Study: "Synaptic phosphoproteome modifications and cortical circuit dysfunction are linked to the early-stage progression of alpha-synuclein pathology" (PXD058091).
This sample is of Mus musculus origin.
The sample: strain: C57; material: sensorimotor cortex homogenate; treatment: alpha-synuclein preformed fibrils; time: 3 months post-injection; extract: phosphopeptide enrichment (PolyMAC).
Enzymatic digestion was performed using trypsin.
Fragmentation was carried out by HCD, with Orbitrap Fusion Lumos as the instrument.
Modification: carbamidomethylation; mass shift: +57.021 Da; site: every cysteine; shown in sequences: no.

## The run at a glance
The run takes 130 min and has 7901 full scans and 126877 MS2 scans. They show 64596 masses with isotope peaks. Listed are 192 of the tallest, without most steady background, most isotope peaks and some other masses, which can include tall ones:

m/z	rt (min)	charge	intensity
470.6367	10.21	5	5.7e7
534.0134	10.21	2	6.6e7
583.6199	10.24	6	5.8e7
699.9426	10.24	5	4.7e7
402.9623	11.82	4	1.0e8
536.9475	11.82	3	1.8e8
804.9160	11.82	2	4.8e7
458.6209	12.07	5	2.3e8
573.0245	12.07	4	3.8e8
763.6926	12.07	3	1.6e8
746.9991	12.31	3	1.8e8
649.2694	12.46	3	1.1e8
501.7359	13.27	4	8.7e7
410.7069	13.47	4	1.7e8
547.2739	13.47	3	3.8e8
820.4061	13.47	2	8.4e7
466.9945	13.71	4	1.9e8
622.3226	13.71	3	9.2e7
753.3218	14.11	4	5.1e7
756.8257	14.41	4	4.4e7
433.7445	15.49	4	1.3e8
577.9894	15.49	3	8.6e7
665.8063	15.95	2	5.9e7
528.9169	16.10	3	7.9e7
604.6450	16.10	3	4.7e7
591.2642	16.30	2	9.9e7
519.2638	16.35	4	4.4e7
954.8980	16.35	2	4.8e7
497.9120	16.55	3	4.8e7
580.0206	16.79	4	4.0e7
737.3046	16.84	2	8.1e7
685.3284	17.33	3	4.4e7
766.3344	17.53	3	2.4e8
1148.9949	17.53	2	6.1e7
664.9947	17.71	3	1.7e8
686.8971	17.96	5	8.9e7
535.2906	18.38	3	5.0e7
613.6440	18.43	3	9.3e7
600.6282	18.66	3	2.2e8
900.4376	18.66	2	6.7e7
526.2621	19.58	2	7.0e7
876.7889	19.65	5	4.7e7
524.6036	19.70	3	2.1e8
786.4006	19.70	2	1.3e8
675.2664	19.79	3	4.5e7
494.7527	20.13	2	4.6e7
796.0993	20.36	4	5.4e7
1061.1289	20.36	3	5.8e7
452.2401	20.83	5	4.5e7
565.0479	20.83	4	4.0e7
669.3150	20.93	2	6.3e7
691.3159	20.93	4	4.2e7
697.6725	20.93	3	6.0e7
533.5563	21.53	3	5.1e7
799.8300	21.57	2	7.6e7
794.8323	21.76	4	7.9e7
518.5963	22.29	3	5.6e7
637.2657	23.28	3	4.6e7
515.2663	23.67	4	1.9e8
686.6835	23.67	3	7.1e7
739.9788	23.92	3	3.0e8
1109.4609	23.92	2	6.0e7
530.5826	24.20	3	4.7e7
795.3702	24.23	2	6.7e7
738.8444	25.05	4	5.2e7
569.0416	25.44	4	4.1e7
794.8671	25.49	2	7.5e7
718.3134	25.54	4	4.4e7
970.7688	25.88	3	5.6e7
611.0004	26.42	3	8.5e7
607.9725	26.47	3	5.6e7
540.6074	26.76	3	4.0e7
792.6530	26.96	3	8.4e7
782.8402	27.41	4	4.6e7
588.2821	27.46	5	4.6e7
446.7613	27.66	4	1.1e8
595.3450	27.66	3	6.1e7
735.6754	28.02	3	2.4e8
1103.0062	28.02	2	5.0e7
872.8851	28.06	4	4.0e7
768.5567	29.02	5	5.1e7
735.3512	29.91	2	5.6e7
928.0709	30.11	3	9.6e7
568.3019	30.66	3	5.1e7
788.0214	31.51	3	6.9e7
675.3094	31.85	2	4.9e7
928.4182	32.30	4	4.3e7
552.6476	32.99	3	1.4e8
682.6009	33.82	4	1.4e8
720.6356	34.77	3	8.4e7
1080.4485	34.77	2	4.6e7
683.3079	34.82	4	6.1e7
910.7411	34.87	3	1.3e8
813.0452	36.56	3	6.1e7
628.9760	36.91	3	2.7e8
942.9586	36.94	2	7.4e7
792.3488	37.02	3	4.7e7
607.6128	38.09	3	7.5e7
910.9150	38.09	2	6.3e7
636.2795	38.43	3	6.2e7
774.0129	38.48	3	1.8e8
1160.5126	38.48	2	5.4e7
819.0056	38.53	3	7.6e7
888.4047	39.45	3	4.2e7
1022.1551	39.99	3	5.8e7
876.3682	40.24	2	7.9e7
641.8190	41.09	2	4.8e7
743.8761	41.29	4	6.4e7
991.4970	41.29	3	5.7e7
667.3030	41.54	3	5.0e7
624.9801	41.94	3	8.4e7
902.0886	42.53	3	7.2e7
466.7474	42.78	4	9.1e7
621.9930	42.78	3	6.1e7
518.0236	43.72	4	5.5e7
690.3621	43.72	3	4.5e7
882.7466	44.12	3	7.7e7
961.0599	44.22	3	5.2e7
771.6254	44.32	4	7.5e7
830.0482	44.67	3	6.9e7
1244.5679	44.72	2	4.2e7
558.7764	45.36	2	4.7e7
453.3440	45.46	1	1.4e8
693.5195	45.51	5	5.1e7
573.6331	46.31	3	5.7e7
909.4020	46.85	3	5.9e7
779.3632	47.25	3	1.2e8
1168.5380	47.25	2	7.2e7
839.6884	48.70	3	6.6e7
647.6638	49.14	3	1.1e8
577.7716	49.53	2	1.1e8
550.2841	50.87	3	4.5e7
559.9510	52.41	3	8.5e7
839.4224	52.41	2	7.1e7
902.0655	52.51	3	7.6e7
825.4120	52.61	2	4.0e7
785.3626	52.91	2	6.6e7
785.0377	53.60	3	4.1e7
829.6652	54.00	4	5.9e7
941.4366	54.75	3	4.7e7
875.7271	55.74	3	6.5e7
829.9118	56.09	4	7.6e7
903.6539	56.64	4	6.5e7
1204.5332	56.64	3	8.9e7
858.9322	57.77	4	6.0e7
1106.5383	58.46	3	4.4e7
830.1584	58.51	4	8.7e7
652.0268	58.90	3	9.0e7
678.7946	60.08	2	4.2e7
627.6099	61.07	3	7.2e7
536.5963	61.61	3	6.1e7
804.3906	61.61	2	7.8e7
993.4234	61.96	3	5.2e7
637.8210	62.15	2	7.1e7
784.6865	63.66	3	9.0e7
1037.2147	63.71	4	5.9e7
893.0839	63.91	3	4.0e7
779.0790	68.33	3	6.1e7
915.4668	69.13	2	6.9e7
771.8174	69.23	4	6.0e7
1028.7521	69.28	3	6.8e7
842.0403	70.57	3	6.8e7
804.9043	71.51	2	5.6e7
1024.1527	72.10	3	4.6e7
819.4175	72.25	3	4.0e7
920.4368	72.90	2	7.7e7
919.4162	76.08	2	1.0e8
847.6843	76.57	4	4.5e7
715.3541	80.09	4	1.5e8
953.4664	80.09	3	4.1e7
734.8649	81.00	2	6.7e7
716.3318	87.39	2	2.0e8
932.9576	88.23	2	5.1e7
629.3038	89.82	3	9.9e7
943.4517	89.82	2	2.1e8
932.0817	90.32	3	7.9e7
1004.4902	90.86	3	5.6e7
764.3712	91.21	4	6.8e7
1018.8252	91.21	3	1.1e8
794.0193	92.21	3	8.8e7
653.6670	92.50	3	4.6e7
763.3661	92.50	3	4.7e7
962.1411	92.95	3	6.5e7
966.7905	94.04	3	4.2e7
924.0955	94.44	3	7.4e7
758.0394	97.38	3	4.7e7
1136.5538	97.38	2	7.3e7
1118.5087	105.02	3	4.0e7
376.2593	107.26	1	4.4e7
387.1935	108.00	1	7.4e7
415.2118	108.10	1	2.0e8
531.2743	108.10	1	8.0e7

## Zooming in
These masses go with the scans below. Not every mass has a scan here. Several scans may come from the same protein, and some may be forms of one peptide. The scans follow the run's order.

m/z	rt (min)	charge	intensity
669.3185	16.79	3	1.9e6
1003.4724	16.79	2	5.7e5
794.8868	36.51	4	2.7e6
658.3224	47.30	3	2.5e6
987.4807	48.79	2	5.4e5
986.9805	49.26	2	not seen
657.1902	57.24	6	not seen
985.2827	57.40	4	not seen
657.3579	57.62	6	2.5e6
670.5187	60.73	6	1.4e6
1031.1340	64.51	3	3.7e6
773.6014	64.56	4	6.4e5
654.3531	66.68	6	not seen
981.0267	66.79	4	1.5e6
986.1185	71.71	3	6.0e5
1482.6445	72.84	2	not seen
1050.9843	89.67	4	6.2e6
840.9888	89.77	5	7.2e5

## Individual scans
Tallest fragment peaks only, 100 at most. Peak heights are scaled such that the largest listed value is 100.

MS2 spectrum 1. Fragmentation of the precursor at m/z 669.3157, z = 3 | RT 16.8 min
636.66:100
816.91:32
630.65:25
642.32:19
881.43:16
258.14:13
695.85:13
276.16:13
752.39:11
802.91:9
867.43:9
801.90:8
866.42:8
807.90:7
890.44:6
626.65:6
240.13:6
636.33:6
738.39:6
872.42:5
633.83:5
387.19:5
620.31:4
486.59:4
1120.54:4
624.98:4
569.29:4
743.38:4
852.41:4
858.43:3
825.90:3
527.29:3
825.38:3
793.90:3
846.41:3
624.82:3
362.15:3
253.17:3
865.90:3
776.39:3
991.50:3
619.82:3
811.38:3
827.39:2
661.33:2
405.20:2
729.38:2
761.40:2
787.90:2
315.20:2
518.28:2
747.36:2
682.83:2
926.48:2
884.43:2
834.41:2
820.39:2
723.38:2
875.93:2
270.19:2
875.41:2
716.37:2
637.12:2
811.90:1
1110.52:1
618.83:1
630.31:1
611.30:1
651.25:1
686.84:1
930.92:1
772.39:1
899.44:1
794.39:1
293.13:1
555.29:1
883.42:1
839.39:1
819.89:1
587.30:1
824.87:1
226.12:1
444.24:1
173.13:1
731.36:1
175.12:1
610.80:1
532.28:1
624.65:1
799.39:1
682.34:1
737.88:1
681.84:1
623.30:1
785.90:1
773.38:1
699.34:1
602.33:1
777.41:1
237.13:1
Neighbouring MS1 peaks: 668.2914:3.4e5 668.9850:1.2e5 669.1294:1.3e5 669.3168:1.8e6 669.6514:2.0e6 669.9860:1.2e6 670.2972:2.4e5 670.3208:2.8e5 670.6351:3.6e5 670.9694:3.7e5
Assignments:
mz,ion
253.17,b2-NH3
258.14,y2-H2O
270.19,b2
276.16,y2
387.19,y3-H2O
405.20,y3
518.28,y4
527.29,b4
569.29,b10^2
587.30,y5-H3PO4
633.83,y12-H3PO4^2
636.66,p-H3PO4^3
642.32,b5
661.33,b12^2
695.85,b13-H3PO4^2
699.34,b6
752.39,b14-H3PO4^2
816.91,b15-H3PO4^2
819.89,y15-H3PO4^2
820.39,y15-H3PO4^2 13C
827.39,b7
865.90,b15^2
866.42,b8-H2O
881.43,b16-H3PO4^2
884.43,b8
1120.54,b10-NH3
Candidate: IRQEDGQGPRPSS(ph)IEEK (confidence 0.90); or IRQEDGQGPRPS(ph)SIEEK (confidence 0.10)
These differ only in where the modification sits.
Protein: Caskin-1 (Caskin1, Q6P9K8)

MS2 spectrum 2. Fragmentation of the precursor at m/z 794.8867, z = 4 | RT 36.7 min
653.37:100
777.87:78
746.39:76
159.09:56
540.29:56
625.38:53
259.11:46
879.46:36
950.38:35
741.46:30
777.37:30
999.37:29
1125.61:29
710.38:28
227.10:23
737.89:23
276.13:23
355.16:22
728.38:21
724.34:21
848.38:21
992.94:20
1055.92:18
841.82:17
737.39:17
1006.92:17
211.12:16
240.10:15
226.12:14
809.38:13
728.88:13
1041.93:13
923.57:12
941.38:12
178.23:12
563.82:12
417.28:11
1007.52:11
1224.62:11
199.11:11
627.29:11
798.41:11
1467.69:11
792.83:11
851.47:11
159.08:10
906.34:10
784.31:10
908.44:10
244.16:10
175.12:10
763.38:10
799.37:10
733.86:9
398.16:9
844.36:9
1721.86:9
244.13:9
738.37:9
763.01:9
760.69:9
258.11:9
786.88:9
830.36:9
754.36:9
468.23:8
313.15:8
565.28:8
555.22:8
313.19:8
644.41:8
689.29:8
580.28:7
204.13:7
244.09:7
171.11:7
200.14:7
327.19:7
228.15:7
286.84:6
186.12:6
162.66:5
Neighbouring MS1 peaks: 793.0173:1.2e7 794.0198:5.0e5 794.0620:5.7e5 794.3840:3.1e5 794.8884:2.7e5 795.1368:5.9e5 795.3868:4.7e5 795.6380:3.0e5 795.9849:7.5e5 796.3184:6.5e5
Assignments:
mz,ion
211.12,b2-NH3
226.12,internal GSV-H2O
228.15,b2
244.13,internal GSV
313.15,internal PSQ
327.19,b6^2
355.16,internal PEQ
417.28,y4
540.29,b5
625.38,a6
644.41,y6
653.37,b6
733.86,y14^2
741.46,y7
798.41,b15^2
809.38,y23^3
851.47,a8
879.46,b8
923.57,y9-H3PO4
1007.52,b9
1125.61,y11-H3PO4
Candidate: ARPSQLPEQSSSAQQNGSVSDIS(ph)PVQAAKK at M+1 (confidence 0.65); or ARPSQLPEQSSSAQQN(deam)GS(ph)VSDISPVQAAKK (confidence 0.10); or ARPSQLPEQSSSAQQNGSVS(ph)DISPVQAAKK at M+1 (confidence 0.05)
Protein: Isoform 1 of Kinesin-like protein KIF2A (Kif2a, P28740-1) (or a close relative)

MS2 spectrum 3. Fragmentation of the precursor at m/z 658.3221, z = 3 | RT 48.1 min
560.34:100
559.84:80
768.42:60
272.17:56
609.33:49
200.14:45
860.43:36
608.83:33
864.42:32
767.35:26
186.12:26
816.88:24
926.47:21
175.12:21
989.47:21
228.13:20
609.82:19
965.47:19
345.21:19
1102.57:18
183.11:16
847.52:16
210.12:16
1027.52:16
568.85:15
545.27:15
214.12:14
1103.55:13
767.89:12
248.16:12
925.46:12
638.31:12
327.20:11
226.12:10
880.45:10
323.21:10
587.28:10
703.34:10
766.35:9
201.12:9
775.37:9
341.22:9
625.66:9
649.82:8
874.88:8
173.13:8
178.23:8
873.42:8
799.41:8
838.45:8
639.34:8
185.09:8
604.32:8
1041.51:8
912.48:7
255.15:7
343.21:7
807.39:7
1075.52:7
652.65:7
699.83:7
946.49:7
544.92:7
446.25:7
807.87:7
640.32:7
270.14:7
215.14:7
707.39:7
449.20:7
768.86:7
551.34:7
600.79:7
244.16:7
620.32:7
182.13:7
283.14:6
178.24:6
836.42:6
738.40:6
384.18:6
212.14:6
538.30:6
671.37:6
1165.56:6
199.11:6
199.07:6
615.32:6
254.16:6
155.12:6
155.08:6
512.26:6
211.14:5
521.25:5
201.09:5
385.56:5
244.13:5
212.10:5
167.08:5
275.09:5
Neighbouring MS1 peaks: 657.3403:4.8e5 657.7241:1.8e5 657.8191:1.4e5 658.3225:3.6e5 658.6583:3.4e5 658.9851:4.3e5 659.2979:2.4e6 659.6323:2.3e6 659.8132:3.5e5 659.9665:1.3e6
Assignments:
mz,ion
200.14,a2
210.12,b2-H2O
228.13,b2
248.16,y2
323.21,b3-H2O
327.20,y3-H2O
341.22,b3
345.21,y3
446.25,y4
544.92,y15^3
625.66,p-H3PO4^3
652.65,p-NH3^3
671.37,y6
767.89,y15-H3PO4^2
768.42,y7
807.87,y15-H2O^2
816.88,y15^2
860.43,b9-NH3
864.42,y16-H2O^2
873.42,y16^2
Candidate: QVLPSGASHFT(ph)PPQTPTK (confidence 0.80); or QVLPSGAS(ph)HFTPPQTPTK (confidence 0.05)
These differ only in where the modification sits.
Protein: Caskin-1 (Caskin1, Q6P9K8)

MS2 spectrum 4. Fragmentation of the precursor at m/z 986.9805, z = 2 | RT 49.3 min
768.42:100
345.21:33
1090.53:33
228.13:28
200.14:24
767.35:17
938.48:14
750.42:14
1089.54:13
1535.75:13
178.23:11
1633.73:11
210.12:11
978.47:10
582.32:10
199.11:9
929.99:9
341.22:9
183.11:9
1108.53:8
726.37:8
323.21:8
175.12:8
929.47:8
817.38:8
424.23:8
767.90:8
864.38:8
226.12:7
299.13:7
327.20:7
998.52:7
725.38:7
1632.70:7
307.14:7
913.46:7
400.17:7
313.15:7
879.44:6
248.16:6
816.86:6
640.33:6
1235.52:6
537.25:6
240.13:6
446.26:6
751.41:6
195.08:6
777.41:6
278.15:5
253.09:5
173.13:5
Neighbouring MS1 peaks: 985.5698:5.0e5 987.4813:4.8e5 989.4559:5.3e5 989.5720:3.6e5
Assignments:
mz,ion
199.11,internal TP
200.14,a2
210.12,b2-H2O
226.12,internal PQ
228.13,b2
248.16,y2
313.15,internal PSGA
323.21,b3-H2O
327.20,y3-H2O
341.22,b3
345.21,y3
446.26,y4
582.32,b6
750.42,y7-H2O
751.41,y7-NH3
768.42,y7
816.86,y15^2
978.47,p-NH3^2
998.52,y9-H3PO4
Candidate: QVLPSGASHFT(ph)PPQTPTK (confidence 0.80); or QVLPSGAS(ph)HFTPPQTPTK (confidence 0.05)
These differ only in where the modification sits.
Protein: Caskin-1 (Caskin1, Q6P9K8)

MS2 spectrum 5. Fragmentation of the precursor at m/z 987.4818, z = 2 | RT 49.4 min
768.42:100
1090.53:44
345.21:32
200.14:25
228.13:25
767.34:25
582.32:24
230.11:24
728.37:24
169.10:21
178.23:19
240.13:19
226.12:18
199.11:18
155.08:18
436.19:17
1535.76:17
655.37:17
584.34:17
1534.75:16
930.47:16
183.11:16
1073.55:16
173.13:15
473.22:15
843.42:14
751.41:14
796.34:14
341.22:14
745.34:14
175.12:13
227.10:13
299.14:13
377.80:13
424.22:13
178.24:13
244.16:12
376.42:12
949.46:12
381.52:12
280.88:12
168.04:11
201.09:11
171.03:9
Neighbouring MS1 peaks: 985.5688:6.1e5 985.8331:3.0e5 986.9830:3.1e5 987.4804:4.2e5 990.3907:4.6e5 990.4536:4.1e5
Assignments:
mz,ion
200.14,a2
228.13,b2
341.22,b3
345.21,y3
424.22,internal PPQT
582.32,b6
768.42,y7
1534.75,y15-H3PO4
Candidate: QVLPSGASHFT(ph)PPQTPTK at M+1 (confidence 0.40); or QVLPSGAS(ph)HFTPPQTPTK at M+1 (confidence 0.15)
These differ only in where the modification sits.
Protein: Caskin-1 (Caskin1, Q6P9K8), if the peptide is right

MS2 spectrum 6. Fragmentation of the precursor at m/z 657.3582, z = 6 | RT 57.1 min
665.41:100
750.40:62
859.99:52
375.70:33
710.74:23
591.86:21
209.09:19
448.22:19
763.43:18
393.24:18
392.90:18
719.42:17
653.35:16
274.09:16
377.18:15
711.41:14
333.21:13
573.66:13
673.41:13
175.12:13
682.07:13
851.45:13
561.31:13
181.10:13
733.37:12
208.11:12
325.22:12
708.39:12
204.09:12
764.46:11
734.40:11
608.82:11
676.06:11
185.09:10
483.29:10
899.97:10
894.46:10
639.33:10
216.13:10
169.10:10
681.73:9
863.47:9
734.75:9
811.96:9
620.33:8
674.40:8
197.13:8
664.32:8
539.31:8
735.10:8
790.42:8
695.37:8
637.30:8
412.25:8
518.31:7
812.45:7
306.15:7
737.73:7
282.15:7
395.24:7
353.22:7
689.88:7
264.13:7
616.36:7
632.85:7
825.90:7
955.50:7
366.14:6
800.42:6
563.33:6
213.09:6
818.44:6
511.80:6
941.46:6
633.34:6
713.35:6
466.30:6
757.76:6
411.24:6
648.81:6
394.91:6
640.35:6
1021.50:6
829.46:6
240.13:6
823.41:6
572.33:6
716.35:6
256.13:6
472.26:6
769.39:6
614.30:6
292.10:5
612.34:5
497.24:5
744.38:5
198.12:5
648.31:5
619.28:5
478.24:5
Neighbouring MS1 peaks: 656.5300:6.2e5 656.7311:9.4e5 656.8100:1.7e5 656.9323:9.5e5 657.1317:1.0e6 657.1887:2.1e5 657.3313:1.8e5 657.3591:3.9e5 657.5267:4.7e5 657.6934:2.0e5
Assignments:
mz,ion
175.12,y1
198.12,a2
208.11,b2-H2O
209.09,b2-NH3
240.13,internal PAA
256.13,internal PAS
264.13,internal PPS-H2O
282.15,internal PPS
306.15,b3-NH3
325.22,internal PVK
333.21,y6^2
353.22,internal PAAL
377.18,b4-NH3
394.91,y11^3
395.24,y11^3 13C
412.25,internal SPVK
448.22,b5-NH3
466.30,internal PAALI
497.24,internal PPSQS
518.31,internal PALHV
561.31,b6-NH3
572.33,b12-H3PO4^2
573.66,y17^3
591.86,y11^2
616.36,y18^3
665.41,y6
673.41,b7-H2O
674.40,b7-NH3
681.73,y20^3
682.07,y20^3 13C
710.74,y21^3
719.42,y14^2
763.43,y23^3
859.99,y17^2
955.50,y28^3
Candidate: QPPAALIKPASS(ph)PPSQSASPVKPPSPGTPALHVPAKPPR at M+1 (confidence 0.65); or QPPAALIKPAS(ph)SPPSQSASPVKPPSPGTPALHVPAKPPR at M+1 (confidence 0.15); or QPPAALIKPASSPPSQSAS(ph)PVKPPSPGTPALHVPAKPPR at M+1 (confidence 0.05)
These differ only in where the modification sits.
Protein: Caskin-1 (Caskin1, Q6P9K8)

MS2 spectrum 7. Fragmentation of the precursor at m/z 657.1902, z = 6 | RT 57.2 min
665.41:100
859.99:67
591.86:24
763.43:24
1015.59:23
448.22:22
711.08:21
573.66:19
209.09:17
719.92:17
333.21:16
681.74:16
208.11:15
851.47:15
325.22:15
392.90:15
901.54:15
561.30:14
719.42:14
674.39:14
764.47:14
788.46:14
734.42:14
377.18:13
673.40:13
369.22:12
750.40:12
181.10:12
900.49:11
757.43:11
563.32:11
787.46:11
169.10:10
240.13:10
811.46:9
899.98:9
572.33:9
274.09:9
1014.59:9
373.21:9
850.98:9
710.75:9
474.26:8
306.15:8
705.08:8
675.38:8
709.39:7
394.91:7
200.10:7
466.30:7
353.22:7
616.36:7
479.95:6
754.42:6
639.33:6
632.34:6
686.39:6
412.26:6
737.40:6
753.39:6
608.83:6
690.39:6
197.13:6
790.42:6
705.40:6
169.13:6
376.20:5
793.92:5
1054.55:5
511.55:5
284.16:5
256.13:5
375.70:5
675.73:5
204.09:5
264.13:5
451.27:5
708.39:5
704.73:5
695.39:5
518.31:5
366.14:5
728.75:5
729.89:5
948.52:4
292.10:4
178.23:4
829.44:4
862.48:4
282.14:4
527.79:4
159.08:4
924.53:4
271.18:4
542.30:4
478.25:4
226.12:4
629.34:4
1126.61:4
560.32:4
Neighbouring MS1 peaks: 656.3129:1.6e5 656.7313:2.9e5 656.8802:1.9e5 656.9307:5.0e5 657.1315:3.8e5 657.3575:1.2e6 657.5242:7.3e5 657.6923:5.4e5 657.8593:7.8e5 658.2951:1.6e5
Assignments:
mz,ion
159.08,internal AS
169.10,internal PA
169.13,internal PV-CO
197.13,internal PV
208.11,b2-H2O
209.09,b2-NH3
226.12,b2
240.13,internal PAA
256.13,internal PAS
264.13,internal PPS-H2O
282.14,internal PPS
284.16,internal SPV
306.15,b3-NH3
325.22,internal PVK
333.21,y6^2
353.22,internal PAAL
369.22,y3
376.20,b4-H2O
377.18,b4-NH3
394.91,y11^3
412.26,internal SPVK
448.22,b5-NH3
451.27,y8^2
466.30,internal PAALI
479.95,y14^3
518.31,internal PALHV
560.32,b6-H2O
561.30,b6-NH3
572.33,b12-H3PO4^2
573.66,y17^3
591.86,y11^2
616.36,y18^3
665.41,y6
673.40,b7-H2O
674.39,b7-NH3
681.74,y20^3
710.75,y21^3
711.08,y21^3 13C
719.42,y14^2
719.92,y14^2 13C
734.42,y22^3
754.42,y15-NH3^2
763.43,y23^3
764.47,y7
811.46,y16^2
850.98,y17-H2O^2
851.47,y17-NH3^2
859.99,y17^2
901.54,y8
Candidate: QPPAALIKPASS(ph)PPSQSASPVKPPSPGTPALHVPAKPPR (confidence 0.65); or QPPAALIKPAS(ph)SPPSQSASPVKPPSPGTPALHVPAKPPR (confidence 0.15); or QPPAALIKPASSPPSQSAS(ph)PVKPPSPGTPALHVPAKPPR (confidence 0.05)
These differ only in where the modification sits.
Protein: Caskin-1 (Caskin1, Q6P9K8)
Likely also present: GAAVNLTLVTPEK/2 at m/z 656.88, with b3 200.10, y3 373.21, y4 474.26, y7 787.46, y9 1014.59

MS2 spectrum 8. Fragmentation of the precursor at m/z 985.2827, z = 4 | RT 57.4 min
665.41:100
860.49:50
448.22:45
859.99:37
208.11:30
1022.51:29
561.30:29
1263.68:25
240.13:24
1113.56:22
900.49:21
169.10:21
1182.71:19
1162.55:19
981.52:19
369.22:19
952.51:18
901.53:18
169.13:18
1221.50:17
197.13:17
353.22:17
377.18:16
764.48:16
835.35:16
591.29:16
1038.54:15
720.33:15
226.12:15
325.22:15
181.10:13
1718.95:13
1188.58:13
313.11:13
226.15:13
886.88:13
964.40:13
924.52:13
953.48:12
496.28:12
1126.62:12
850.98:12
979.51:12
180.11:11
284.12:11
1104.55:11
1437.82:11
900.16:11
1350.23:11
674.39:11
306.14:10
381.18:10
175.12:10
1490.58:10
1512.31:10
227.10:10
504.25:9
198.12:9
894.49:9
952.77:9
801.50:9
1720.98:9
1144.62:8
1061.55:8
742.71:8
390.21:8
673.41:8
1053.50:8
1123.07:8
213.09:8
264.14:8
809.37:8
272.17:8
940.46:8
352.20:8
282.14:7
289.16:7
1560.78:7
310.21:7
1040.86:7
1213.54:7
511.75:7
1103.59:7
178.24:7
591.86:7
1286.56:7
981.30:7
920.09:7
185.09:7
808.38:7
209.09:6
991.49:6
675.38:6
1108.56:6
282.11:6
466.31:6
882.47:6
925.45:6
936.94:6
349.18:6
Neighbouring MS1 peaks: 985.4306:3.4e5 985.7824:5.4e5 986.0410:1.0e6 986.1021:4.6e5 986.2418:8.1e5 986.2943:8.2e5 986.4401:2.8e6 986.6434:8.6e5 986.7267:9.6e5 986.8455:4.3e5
Assignments:
mz,ion
175.12,y1
198.12,a2
208.11,b2-H2O
209.09,b2-NH3
226.12,b2
240.13,internal PAA
264.14,internal PPS-H2O
272.17,y2
282.14,internal PPS
306.14,b3-NH3
325.22,internal PVK
352.20,y3-NH3
353.22,internal PAAL
369.22,y3
377.18,b4-NH3
448.22,b5-NH3
466.31,internal PAALI
561.30,b6-NH3
591.86,y11^2
665.41,y6
673.41,b7-H2O
674.39,b7-NH3
764.48,y7
801.50,b8-H2O
850.98,y17-H2O^2
859.99,y17^2
860.49,y17^2 13C
901.53,y8
1182.71,y11
1437.82,y14
1718.95,y17
Candidate: QPPAALIKPASS(ph)PPSQSASPVKPPSPGTPALHVPAKPPR (confidence 0.35); or QPPAALIKPASSPPSQSAS(ph)PVKPPSPGTPALHVPAKPPR (confidence 0.30); or QPPAALIKPASSPPSQS(ph)ASPVKPPSPGTPALHVPAKPPR (confidence 0.10); or QPPAALIKPASSPPS(ph)QSASPVKPPSPGTPALHVPAKPPR (confidence 0.05)
These differ only in where the modification sits.
Protein: Caskin-1 (Caskin1, Q6P9K8), if the peptide is right

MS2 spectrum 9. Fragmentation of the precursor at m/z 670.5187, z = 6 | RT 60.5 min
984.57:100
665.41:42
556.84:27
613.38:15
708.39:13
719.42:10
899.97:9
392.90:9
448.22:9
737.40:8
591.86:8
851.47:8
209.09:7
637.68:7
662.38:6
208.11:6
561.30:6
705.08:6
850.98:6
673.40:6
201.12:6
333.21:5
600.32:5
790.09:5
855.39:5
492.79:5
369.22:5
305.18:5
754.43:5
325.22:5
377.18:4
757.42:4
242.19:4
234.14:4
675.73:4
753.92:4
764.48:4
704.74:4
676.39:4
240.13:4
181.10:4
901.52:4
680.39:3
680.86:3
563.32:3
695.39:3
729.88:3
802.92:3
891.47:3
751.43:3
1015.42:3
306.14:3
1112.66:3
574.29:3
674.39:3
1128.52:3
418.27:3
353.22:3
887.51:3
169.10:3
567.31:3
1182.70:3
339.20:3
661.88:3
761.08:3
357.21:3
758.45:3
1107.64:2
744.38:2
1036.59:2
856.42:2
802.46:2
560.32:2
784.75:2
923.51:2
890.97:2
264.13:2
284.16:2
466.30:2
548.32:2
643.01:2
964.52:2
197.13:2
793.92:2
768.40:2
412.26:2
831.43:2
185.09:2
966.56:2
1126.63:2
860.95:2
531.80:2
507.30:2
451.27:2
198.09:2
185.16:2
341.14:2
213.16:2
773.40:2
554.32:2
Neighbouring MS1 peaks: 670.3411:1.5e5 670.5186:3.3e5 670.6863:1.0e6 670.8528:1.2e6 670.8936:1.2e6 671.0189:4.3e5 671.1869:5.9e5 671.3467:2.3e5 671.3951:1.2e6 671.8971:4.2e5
Assignments:
mz,ion
208.11,b2-H2O
209.09,b2-NH3
240.13,internal PAA
284.16,internal SPV
306.14,b3-NH3
325.22,internal PVK
333.21,y6^2
353.22,internal PAAL
369.22,y3
377.18,b4-NH3
412.26,internal SPVK
448.22,b5-NH3
451.27,y8^2
466.30,internal PAALI
560.32,b6-H2O
561.30,b6-NH3
591.86,y11^2
600.32,y17^3
643.01,y18^3
661.88,y13-H2O^2
662.38,y13-NH3^2
665.41,y6
673.40,b7-H2O
674.39,b7-NH3
708.39,y20^3
719.42,y14^2
737.40,y21^3
761.08,y22^3
764.48,y7
790.09,y23^3
793.92,y15-H2O^2
802.92,y15^2
850.98,y17-H3PO4^2
890.97,y17-H2O^2
891.47,y17-NH3^2
899.97,y17^2
1182.70,y11
Candidate: QPPAALIKPASS(ph)PPSQSASPVKPPS(ph)PGTPALHVPAKPPR (confidence 0.35); or QPPAALIKPASSPPSQSAS(ph)PVKPPS(ph)PGTPALHVPAKPPR (confidence 0.25); or QPPAALIKPAS(ph)SPPSQSASPVKPPS(ph)PGTPALHVPAKPPR (confidence 0.10); or QPPAALIKPASSPPSQS(ph)ASPVKPPS(ph)PGTPALHVPAKPPR (confidence 0.05)
These differ only in where the modification sits.
Protein: Caskin-1 (Caskin1, Q6P9K8), if the peptide is right
Likely also present: DLKPENLLLASK/2 at m/z 670.89, with y2 234.14, y3 305.18, b3 357.21, y4 418.27, y8 887.51, y9 984.57, b10 1107.64, y10 1112.66

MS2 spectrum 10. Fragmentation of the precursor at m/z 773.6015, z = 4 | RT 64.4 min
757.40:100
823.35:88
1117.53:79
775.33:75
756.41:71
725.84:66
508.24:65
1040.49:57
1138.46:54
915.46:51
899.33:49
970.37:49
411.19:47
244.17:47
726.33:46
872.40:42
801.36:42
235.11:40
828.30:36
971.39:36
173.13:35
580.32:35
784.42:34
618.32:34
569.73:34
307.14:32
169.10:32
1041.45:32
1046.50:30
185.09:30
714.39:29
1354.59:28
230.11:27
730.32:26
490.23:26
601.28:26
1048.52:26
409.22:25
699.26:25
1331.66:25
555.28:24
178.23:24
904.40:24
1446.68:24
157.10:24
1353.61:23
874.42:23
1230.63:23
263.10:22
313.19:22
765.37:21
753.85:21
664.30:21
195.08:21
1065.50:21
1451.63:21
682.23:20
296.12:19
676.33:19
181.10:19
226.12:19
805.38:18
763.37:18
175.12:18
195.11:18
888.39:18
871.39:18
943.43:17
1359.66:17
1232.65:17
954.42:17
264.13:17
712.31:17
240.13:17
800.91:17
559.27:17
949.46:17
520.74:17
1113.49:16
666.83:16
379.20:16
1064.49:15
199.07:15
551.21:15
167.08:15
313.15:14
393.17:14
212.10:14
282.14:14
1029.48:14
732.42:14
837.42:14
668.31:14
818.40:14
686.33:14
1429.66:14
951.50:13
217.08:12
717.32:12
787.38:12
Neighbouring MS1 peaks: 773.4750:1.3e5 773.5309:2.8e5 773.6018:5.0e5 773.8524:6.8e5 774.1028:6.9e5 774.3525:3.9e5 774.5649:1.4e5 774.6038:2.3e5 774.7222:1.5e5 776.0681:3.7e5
Assignments:
mz,ion
157.10,y3-H3PO4^2
240.13,internal PAA
244.17,y2
264.13,internal SPP-H2O
282.14,internal SPP
313.15,internal PQS
313.19,y3-H3PO4
379.20,internal SPPP
411.19,internal ESPP
508.24,internal PPPSE
520.74,y10-H3PO4^2
555.28,internal PQSLE
559.27,b10^2
569.73,y10^2
601.28,y5-H3PO4
682.23,y5-NH3
699.26,y5
725.84,y14-H3PO4^2
730.32,y6-H3PO4
763.37,b14-H2O^2
784.42,b7
801.36,y7-H3PO4
823.35,y15^2
828.30,y6
872.40,y8-H3PO4
899.33,y7
915.46,b8
943.43,y9-H3PO4
970.37,y8
1029.48,b9-NH3
1040.49,y10-H3PO4
1046.50,b9
1117.53,b10
1138.46,y10
1230.63,b11
1353.61,y13-H3PO4
1359.66,b12
1429.66,b13-NH3
1446.68,b13
Candidate: KTPQSLEMMAIESPPPSEPAAAECQS(ph)PK (confidence 0.99)
Protein: Caskin-1 (Caskin1, Q6P9K8)

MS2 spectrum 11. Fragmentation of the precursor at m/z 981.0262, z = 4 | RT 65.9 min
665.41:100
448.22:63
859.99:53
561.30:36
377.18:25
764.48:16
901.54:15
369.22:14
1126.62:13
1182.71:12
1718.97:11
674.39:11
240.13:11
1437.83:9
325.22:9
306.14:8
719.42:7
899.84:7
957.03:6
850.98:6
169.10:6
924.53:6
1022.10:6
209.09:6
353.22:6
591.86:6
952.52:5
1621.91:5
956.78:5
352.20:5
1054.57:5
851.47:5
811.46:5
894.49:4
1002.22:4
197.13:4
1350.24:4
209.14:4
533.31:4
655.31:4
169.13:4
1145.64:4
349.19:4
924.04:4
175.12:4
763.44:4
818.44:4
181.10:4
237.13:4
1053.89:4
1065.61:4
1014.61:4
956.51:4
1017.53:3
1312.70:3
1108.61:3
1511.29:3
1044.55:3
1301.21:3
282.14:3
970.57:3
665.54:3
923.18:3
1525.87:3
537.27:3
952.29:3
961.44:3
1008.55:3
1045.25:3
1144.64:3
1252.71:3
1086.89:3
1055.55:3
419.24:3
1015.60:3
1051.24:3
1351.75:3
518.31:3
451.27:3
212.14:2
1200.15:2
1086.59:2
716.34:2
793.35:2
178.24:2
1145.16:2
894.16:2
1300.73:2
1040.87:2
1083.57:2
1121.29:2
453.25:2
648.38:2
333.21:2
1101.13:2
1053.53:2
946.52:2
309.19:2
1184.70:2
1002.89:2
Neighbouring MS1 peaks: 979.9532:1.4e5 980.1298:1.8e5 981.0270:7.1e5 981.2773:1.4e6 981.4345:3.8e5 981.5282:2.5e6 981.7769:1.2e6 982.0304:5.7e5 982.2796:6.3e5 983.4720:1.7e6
Assignments:
mz,ion
169.10,internal PA
169.13,internal PV-CO
175.12,y1
181.10,a2
197.13,internal PV
209.09,b2
209.14,internal HV-CO
237.13,internal HV
240.13,internal PAA
282.14,internal PPS
306.14,b3
325.22,internal PVK
333.21,y6^2
349.19,a4
352.20,y3-NH3
353.22,internal PAAL
369.22,y3
377.18,b4
419.24,internal PALH
448.22,b5
451.27,y8^2
518.31,internal PALHV
533.31,a6
537.27,internal PPSPGT
561.30,b6
591.86,y11^2
648.38,y6-NH3
665.41,y6
674.39,b7
719.42,y14^2
763.44,y23^3
764.48,y7
811.46,y16^2
850.98,y17-H2O^2
851.47,y17-NH3^2
859.99,y17^2
899.84,y27^3
901.54,y8
924.04,y18^2
924.53,y18^2 13C
970.57,b10
1014.61,y9
1022.10,y20^2
1065.61,y21^2
1101.13,y22^2
1126.62,b12-H3PO4
1144.64,y23^2
1182.71,y11
1200.15,y24-NH3^2
1300.73,y26^2
1437.83,y14
1621.91,y16
1718.97,y17
Candidate: (pyro)-QPPAALIKPASS(ph)PPSQSASPVKPPSPGTPALHVPAKPPR (confidence 0.65); or (pyro)-QPPAALIKPAS(ph)SPPSQSASPVKPPSPGTPALHVPAKPPR (confidence 0.25)
These differ only in where the modification sits.
Protein: Caskin-1 (Caskin1, Q6P9K8)

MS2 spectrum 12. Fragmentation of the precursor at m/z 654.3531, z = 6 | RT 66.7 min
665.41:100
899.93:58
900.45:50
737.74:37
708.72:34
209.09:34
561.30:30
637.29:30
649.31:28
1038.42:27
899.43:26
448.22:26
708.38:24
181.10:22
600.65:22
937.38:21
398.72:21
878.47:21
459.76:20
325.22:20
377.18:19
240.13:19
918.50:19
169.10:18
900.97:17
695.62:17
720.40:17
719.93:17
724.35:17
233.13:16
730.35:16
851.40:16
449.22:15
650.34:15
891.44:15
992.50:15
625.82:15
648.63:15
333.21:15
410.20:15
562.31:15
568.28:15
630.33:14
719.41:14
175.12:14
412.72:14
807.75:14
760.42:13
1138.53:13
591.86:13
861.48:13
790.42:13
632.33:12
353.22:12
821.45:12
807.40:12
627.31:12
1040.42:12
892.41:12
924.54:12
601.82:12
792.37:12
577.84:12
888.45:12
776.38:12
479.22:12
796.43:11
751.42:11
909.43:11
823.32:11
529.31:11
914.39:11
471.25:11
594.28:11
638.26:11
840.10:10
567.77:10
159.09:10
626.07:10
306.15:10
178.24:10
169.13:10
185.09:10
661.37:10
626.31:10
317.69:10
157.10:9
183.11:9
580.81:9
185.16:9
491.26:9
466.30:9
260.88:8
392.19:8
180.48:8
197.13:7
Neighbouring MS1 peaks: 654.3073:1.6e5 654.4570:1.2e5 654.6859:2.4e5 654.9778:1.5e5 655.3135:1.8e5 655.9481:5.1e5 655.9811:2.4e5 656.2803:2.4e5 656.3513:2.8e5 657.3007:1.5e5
Assignments:
mz,ion
175.12,y1
181.10,a2
209.09,b2
306.15,b3
333.21,y6^2
377.18,b4
448.22,b5
529.31,b11^2
591.86,y11^2
665.41,y6
719.41,y14^2
Candidate: (pyro)-QPPAALIKPASS(ph)PPSQSASPVKPPSPGTPALHVPAKPPR (confidence 0.50); or (pyro)-QPPAALIKPASSPPSQSAS(ph)PVKPPSPGTPALHVPAKPPR (confidence 0.20); or (pyro)-QPPAALIKPASSPPSQSASPVKPPS(ph)PGTPALHVPAKPPR (confidence 0.05)
These differ only in where the modification sits.
Protein: Caskin-1 (Caskin1, Q6P9K8), if the peptide is right

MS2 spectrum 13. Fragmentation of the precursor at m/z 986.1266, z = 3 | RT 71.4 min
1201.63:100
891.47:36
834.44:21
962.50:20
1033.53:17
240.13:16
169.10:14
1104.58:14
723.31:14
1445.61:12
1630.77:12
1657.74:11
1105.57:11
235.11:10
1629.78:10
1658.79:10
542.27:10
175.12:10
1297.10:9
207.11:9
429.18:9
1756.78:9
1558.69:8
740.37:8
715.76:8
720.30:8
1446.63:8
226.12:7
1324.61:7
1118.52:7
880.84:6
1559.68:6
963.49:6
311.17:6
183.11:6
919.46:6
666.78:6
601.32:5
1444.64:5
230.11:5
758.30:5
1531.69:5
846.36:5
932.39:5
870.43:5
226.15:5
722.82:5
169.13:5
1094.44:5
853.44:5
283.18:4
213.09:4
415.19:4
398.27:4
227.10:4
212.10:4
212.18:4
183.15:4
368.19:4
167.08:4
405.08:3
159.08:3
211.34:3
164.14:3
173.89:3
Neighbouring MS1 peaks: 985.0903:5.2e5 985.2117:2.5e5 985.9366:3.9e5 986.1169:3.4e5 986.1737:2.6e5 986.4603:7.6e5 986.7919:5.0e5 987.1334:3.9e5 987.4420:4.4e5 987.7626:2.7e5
Assignments:
mz,ion
169.10,internal PA
175.12,y1
207.11,a2
226.12,internal AGP
227.10,internal EP
235.11,b2
240.13,internal PAA
311.17,internal PAAA
368.19,internal PAAAG
601.32,y12^2
666.78,b12-H3PO4^2
715.76,b12^2
723.31,b13-H3PO4^2
834.44,y7
891.47,y8
962.50,y9
1033.53,y10
1104.58,y11
1201.63,y12
1445.61,b13-H3PO4
1558.69,b14-H3PO4
Candidate: YAAS(ph)DSEPERDELLVPAAAGPYATVQR (confidence 0.55); or YAASDS(ph)EPERDELLVPAAAGPYATVQR (confidence 0.30)
These differ only in where the modification sits.
Protein: Caskin-1 (Caskin1, Q6P9K8)

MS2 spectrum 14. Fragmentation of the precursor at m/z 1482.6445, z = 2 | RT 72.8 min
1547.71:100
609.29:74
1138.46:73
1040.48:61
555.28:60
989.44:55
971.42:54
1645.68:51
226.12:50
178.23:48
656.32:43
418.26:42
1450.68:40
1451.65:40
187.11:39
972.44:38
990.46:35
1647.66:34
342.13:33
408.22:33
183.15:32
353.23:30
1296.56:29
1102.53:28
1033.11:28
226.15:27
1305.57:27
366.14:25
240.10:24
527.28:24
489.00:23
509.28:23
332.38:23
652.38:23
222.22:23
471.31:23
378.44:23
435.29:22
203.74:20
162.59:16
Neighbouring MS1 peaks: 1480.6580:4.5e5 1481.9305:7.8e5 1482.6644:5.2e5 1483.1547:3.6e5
Assignments:
mz,ion
226.15,y2-H2O
509.28,b5-H2O
527.28,b5
555.28,internal PQSLE
656.32,b6
971.42,b9-H2O
989.44,b9
1040.48,y10-H3PO4
1102.53,b10
1138.46,y10
1450.68,y14-H3PO4
1547.71,y15-H3PO4
1645.68,y15
Candidate: TPQSLEMMAIESPPPSEPAAAECQS(ph)PK at M+1 (confidence 0.90)
Protein: Caskin-1 (Caskin1, Q6P9K8)

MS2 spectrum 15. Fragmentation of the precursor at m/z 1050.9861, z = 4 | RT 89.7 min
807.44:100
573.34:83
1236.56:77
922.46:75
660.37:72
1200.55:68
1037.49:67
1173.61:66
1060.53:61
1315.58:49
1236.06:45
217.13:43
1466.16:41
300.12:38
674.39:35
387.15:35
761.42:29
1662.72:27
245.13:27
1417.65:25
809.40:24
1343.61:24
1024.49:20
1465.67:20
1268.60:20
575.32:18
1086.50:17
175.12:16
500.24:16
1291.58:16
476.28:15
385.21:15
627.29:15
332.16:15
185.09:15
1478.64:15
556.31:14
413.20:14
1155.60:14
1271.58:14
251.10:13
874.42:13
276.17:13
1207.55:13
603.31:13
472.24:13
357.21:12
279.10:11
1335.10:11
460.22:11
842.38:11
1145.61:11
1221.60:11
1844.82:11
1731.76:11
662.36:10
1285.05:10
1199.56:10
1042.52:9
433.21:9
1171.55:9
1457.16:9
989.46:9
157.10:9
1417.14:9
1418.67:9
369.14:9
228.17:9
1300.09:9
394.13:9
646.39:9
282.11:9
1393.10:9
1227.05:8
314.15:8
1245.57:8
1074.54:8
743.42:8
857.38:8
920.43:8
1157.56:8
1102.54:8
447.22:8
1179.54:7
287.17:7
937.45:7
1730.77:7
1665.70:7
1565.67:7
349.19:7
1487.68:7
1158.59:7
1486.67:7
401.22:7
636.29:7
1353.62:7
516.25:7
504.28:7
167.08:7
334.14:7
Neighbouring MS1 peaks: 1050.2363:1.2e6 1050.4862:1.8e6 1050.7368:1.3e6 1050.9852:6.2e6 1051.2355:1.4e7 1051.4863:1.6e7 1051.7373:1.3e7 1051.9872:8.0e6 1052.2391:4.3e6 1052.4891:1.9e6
Assignments:
mz,ion
157.10,internal SP-CO
167.08,internal SP-H2O
175.12,y1
185.09,internal SP
217.13,internal PF-CO
228.17,b2
245.13,internal PF
251.10,internal SY
276.17,y2
279.10,internal YD
282.11,internal PSD-H2O
287.17,y5^2
300.12,internal PSD
314.15,internal PFS-H2O
332.16,internal PFS
334.14,internal EFG
357.21,b3
385.21,internal ISPS
387.15,internal SPSD
394.13,internal DYD
413.20,internal PSDI
447.22,internal EFGI
460.22,internal PFSQ
476.28,y4
504.28,b4
556.31,y5-NH3
573.34,y5
646.39,a6
660.37,y6
674.39,b6
743.42,b7-H2O
761.42,b7
807.44,y7
922.46,y8
937.45,b19-NH3^2
1037.49,y9
1042.52,b10-H2O
1060.53,b10
1155.60,b11-H2O
1173.61,b11
1200.55,y10
1207.55,y22-H3PO4^2
1236.06,y23-H3PO4^2
1236.56,y23-H3PO4^2 13C
1285.05,y23^2
1300.09,y24-H3PO4^2
1315.58,y11
1343.61,y25-H3PO4^2
1353.62,b26-NH3^2
1417.14,y26-H3PO4^2
1417.65,y26-H3PO4^2 13C
1465.67,y27-H3PO4^2
1466.16,y27-H3PO4^2 13C
1478.64,y12
1565.67,y13
1662.72,y14
1731.76,y15-H3PO4
1844.82,y16-H3PO4
Candidate: VKEFGISPSDIPFSQGGGSRPDLS(ph)PSYDYDDFSPSITR (confidence 0.80); or VKEFGISPSDIPFSQGGGS(ph)RPDLSPSYDYDDFSPSITR (confidence 0.15)
These differ only in where the modification sits.
Protein: Isoform 1 of Kinesin-like protein KIF2A (Kif2a, P28740-1)

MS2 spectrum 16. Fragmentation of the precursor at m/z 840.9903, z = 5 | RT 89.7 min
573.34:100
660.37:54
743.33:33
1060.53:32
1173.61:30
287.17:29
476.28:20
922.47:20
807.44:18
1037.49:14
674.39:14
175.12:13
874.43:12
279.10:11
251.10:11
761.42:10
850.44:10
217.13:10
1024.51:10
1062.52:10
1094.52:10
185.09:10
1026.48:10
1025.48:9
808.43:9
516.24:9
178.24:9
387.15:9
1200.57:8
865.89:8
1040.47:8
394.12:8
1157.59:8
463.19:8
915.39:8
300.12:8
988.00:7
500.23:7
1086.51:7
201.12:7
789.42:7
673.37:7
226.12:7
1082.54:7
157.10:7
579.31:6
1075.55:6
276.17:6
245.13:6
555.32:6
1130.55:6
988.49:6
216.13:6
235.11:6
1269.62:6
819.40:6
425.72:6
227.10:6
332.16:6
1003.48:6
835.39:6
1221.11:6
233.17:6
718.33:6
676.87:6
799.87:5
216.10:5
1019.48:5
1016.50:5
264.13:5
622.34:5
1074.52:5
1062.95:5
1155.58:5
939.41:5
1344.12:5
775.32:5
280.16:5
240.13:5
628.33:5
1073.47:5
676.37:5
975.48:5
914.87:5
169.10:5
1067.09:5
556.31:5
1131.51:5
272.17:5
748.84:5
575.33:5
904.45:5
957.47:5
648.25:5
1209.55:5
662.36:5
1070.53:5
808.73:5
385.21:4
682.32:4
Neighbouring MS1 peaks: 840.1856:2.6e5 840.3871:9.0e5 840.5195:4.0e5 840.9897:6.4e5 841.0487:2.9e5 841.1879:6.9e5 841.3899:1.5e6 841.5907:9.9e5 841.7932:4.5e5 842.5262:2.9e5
Assignments:
mz,ion
157.10,internal SP-CO
175.12,y1
185.09,internal SP
201.12,internal IS
216.10,internal SQ
217.13,internal PF-CO
235.11,internal FS
245.13,internal PF
251.10,internal SY
276.17,y2
279.10,internal YD
287.17,y5^2
300.12,internal PSD
332.16,internal PFS
385.21,internal ISPS
387.15,internal SPSD
394.12,internal DYD
463.19,internal PSYD
476.28,y4
555.32,y5-H2O
556.31,y5-NH3
573.34,y5
660.37,y6
674.39,b6
761.42,b7
789.42,y7-H2O
807.44,y7
904.45,y8-H2O
922.47,y8
1019.48,y9-H2O
1037.49,y9
1060.53,b10
1173.61,b11
1200.57,y10
1221.11,b24-H3PO4^2
Candidate: VKEFGISPSDIPFSQGGGSRPDLS(ph)PSYDYDDFSPSITR (confidence 0.50); or VKEFGISPSDIPFS(ph)QGGGSRPDLSPSYDYDDFSPSITR (confidence 0.20); or VKEFGISPSDIPFSQGGGS(ph)RPDLSPSYDYDDFSPSITR (confidence 0.15)
These differ only in where the modification sits.
Protein: Isoform 1 of Kinesin-like protein KIF2A (Kif2a, P28740-1)

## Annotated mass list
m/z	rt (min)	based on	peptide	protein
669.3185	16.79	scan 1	IRQEDGQGPRPSS(ph)IEEK (site uncertain)	Caskin1
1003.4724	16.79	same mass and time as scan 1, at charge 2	IRQEDGQGPRPSS(ph)IEEK (site uncertain)	Caskin1
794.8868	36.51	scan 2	ARPSQLPEQSSSAQQNGSVSDIS(ph)PVQAAKK at M+1 (modification uncertain)	Kif2a (or a close relative)
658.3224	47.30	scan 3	QVLPSGASHFT(ph)PPQTPTK (site uncertain)	Caskin1
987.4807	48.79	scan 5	QVLPSGASHFT(ph)PPQTPTK at M+1 (only a guess)	Caskin1, if the peptide is right
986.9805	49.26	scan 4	QVLPSGASHFT(ph)PPQTPTK (site uncertain)	Caskin1
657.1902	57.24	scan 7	QPPAALIKPASS(ph)PPSQSASPVKPPSPGTPALHVPAKPPR (site uncertain)	Caskin1
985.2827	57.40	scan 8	QPPAALIKPASS(ph)PPSQSASPVKPPSPGTPALHVPAKPPR (only a guess)	Caskin1, if the peptide is right
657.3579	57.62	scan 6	QPPAALIKPASS(ph)PPSQSASPVKPPSPGTPALHVPAKPPR at M+1 (site uncertain)	Caskin1
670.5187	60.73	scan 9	QPPAALIKPASS(ph)PPSQSASPVKPPS(ph)PGTPALHVPAKPPR (only a guess)	Caskin1, if the peptide is right
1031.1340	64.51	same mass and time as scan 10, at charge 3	KTPQSLEMMAIESPPPSEPAAAECQS(ph)PK	Caskin1
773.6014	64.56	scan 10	KTPQSLEMMAIESPPPSEPAAAECQS(ph)PK	Caskin1
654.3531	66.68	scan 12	(pyro)-QPPAALIKPASS(ph)PPSQSASPVKPPSPGTPALHVPAKPPR (uncertain)	Caskin1, if the peptide is right
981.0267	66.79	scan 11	(pyro)-QPPAALIKPASS(ph)PPSQSASPVKPPSPGTPALHVPAKPPR (site uncertain)	Caskin1
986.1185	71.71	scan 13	YAAS(ph)DSEPERDELLVPAAAGPYATVQR (site uncertain)	Caskin1
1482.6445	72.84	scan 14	TPQSLEMMAIESPPPSEPAAAECQS(ph)PK at M+1	Caskin1
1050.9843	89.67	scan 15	VKEFGISPSDIPFSQGGGSRPDLS(ph)PSYDYDDFSPSITR (site uncertain)	Kif2a
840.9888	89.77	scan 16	VKEFGISPSDIPFSQGGGSRPDLS(ph)PSYDYDDFSPSITR (site uncertain)	Kif2a

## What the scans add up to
- Scans 1, 3, 4, 6, 7, 10, 11, 13 and 14: 6 peptides of Caskin-1 (Caskin1, Q6P9K8). These scans cover residues 625-652, 769-786, 888-914, 1308-1346 and 1390-1406 of its 1431 residues. Scans 5, 8, 9 and 12 may belong here too.
- Scans 2, 15 and 16: 2 peptides of Isoform 1 of Kinesin-like protein KIF2A (Kif2a, P28740-1). These scans cover residues 90-119 and 522-559 of its 716 residues. 1 of the peptides could also come from a close relative.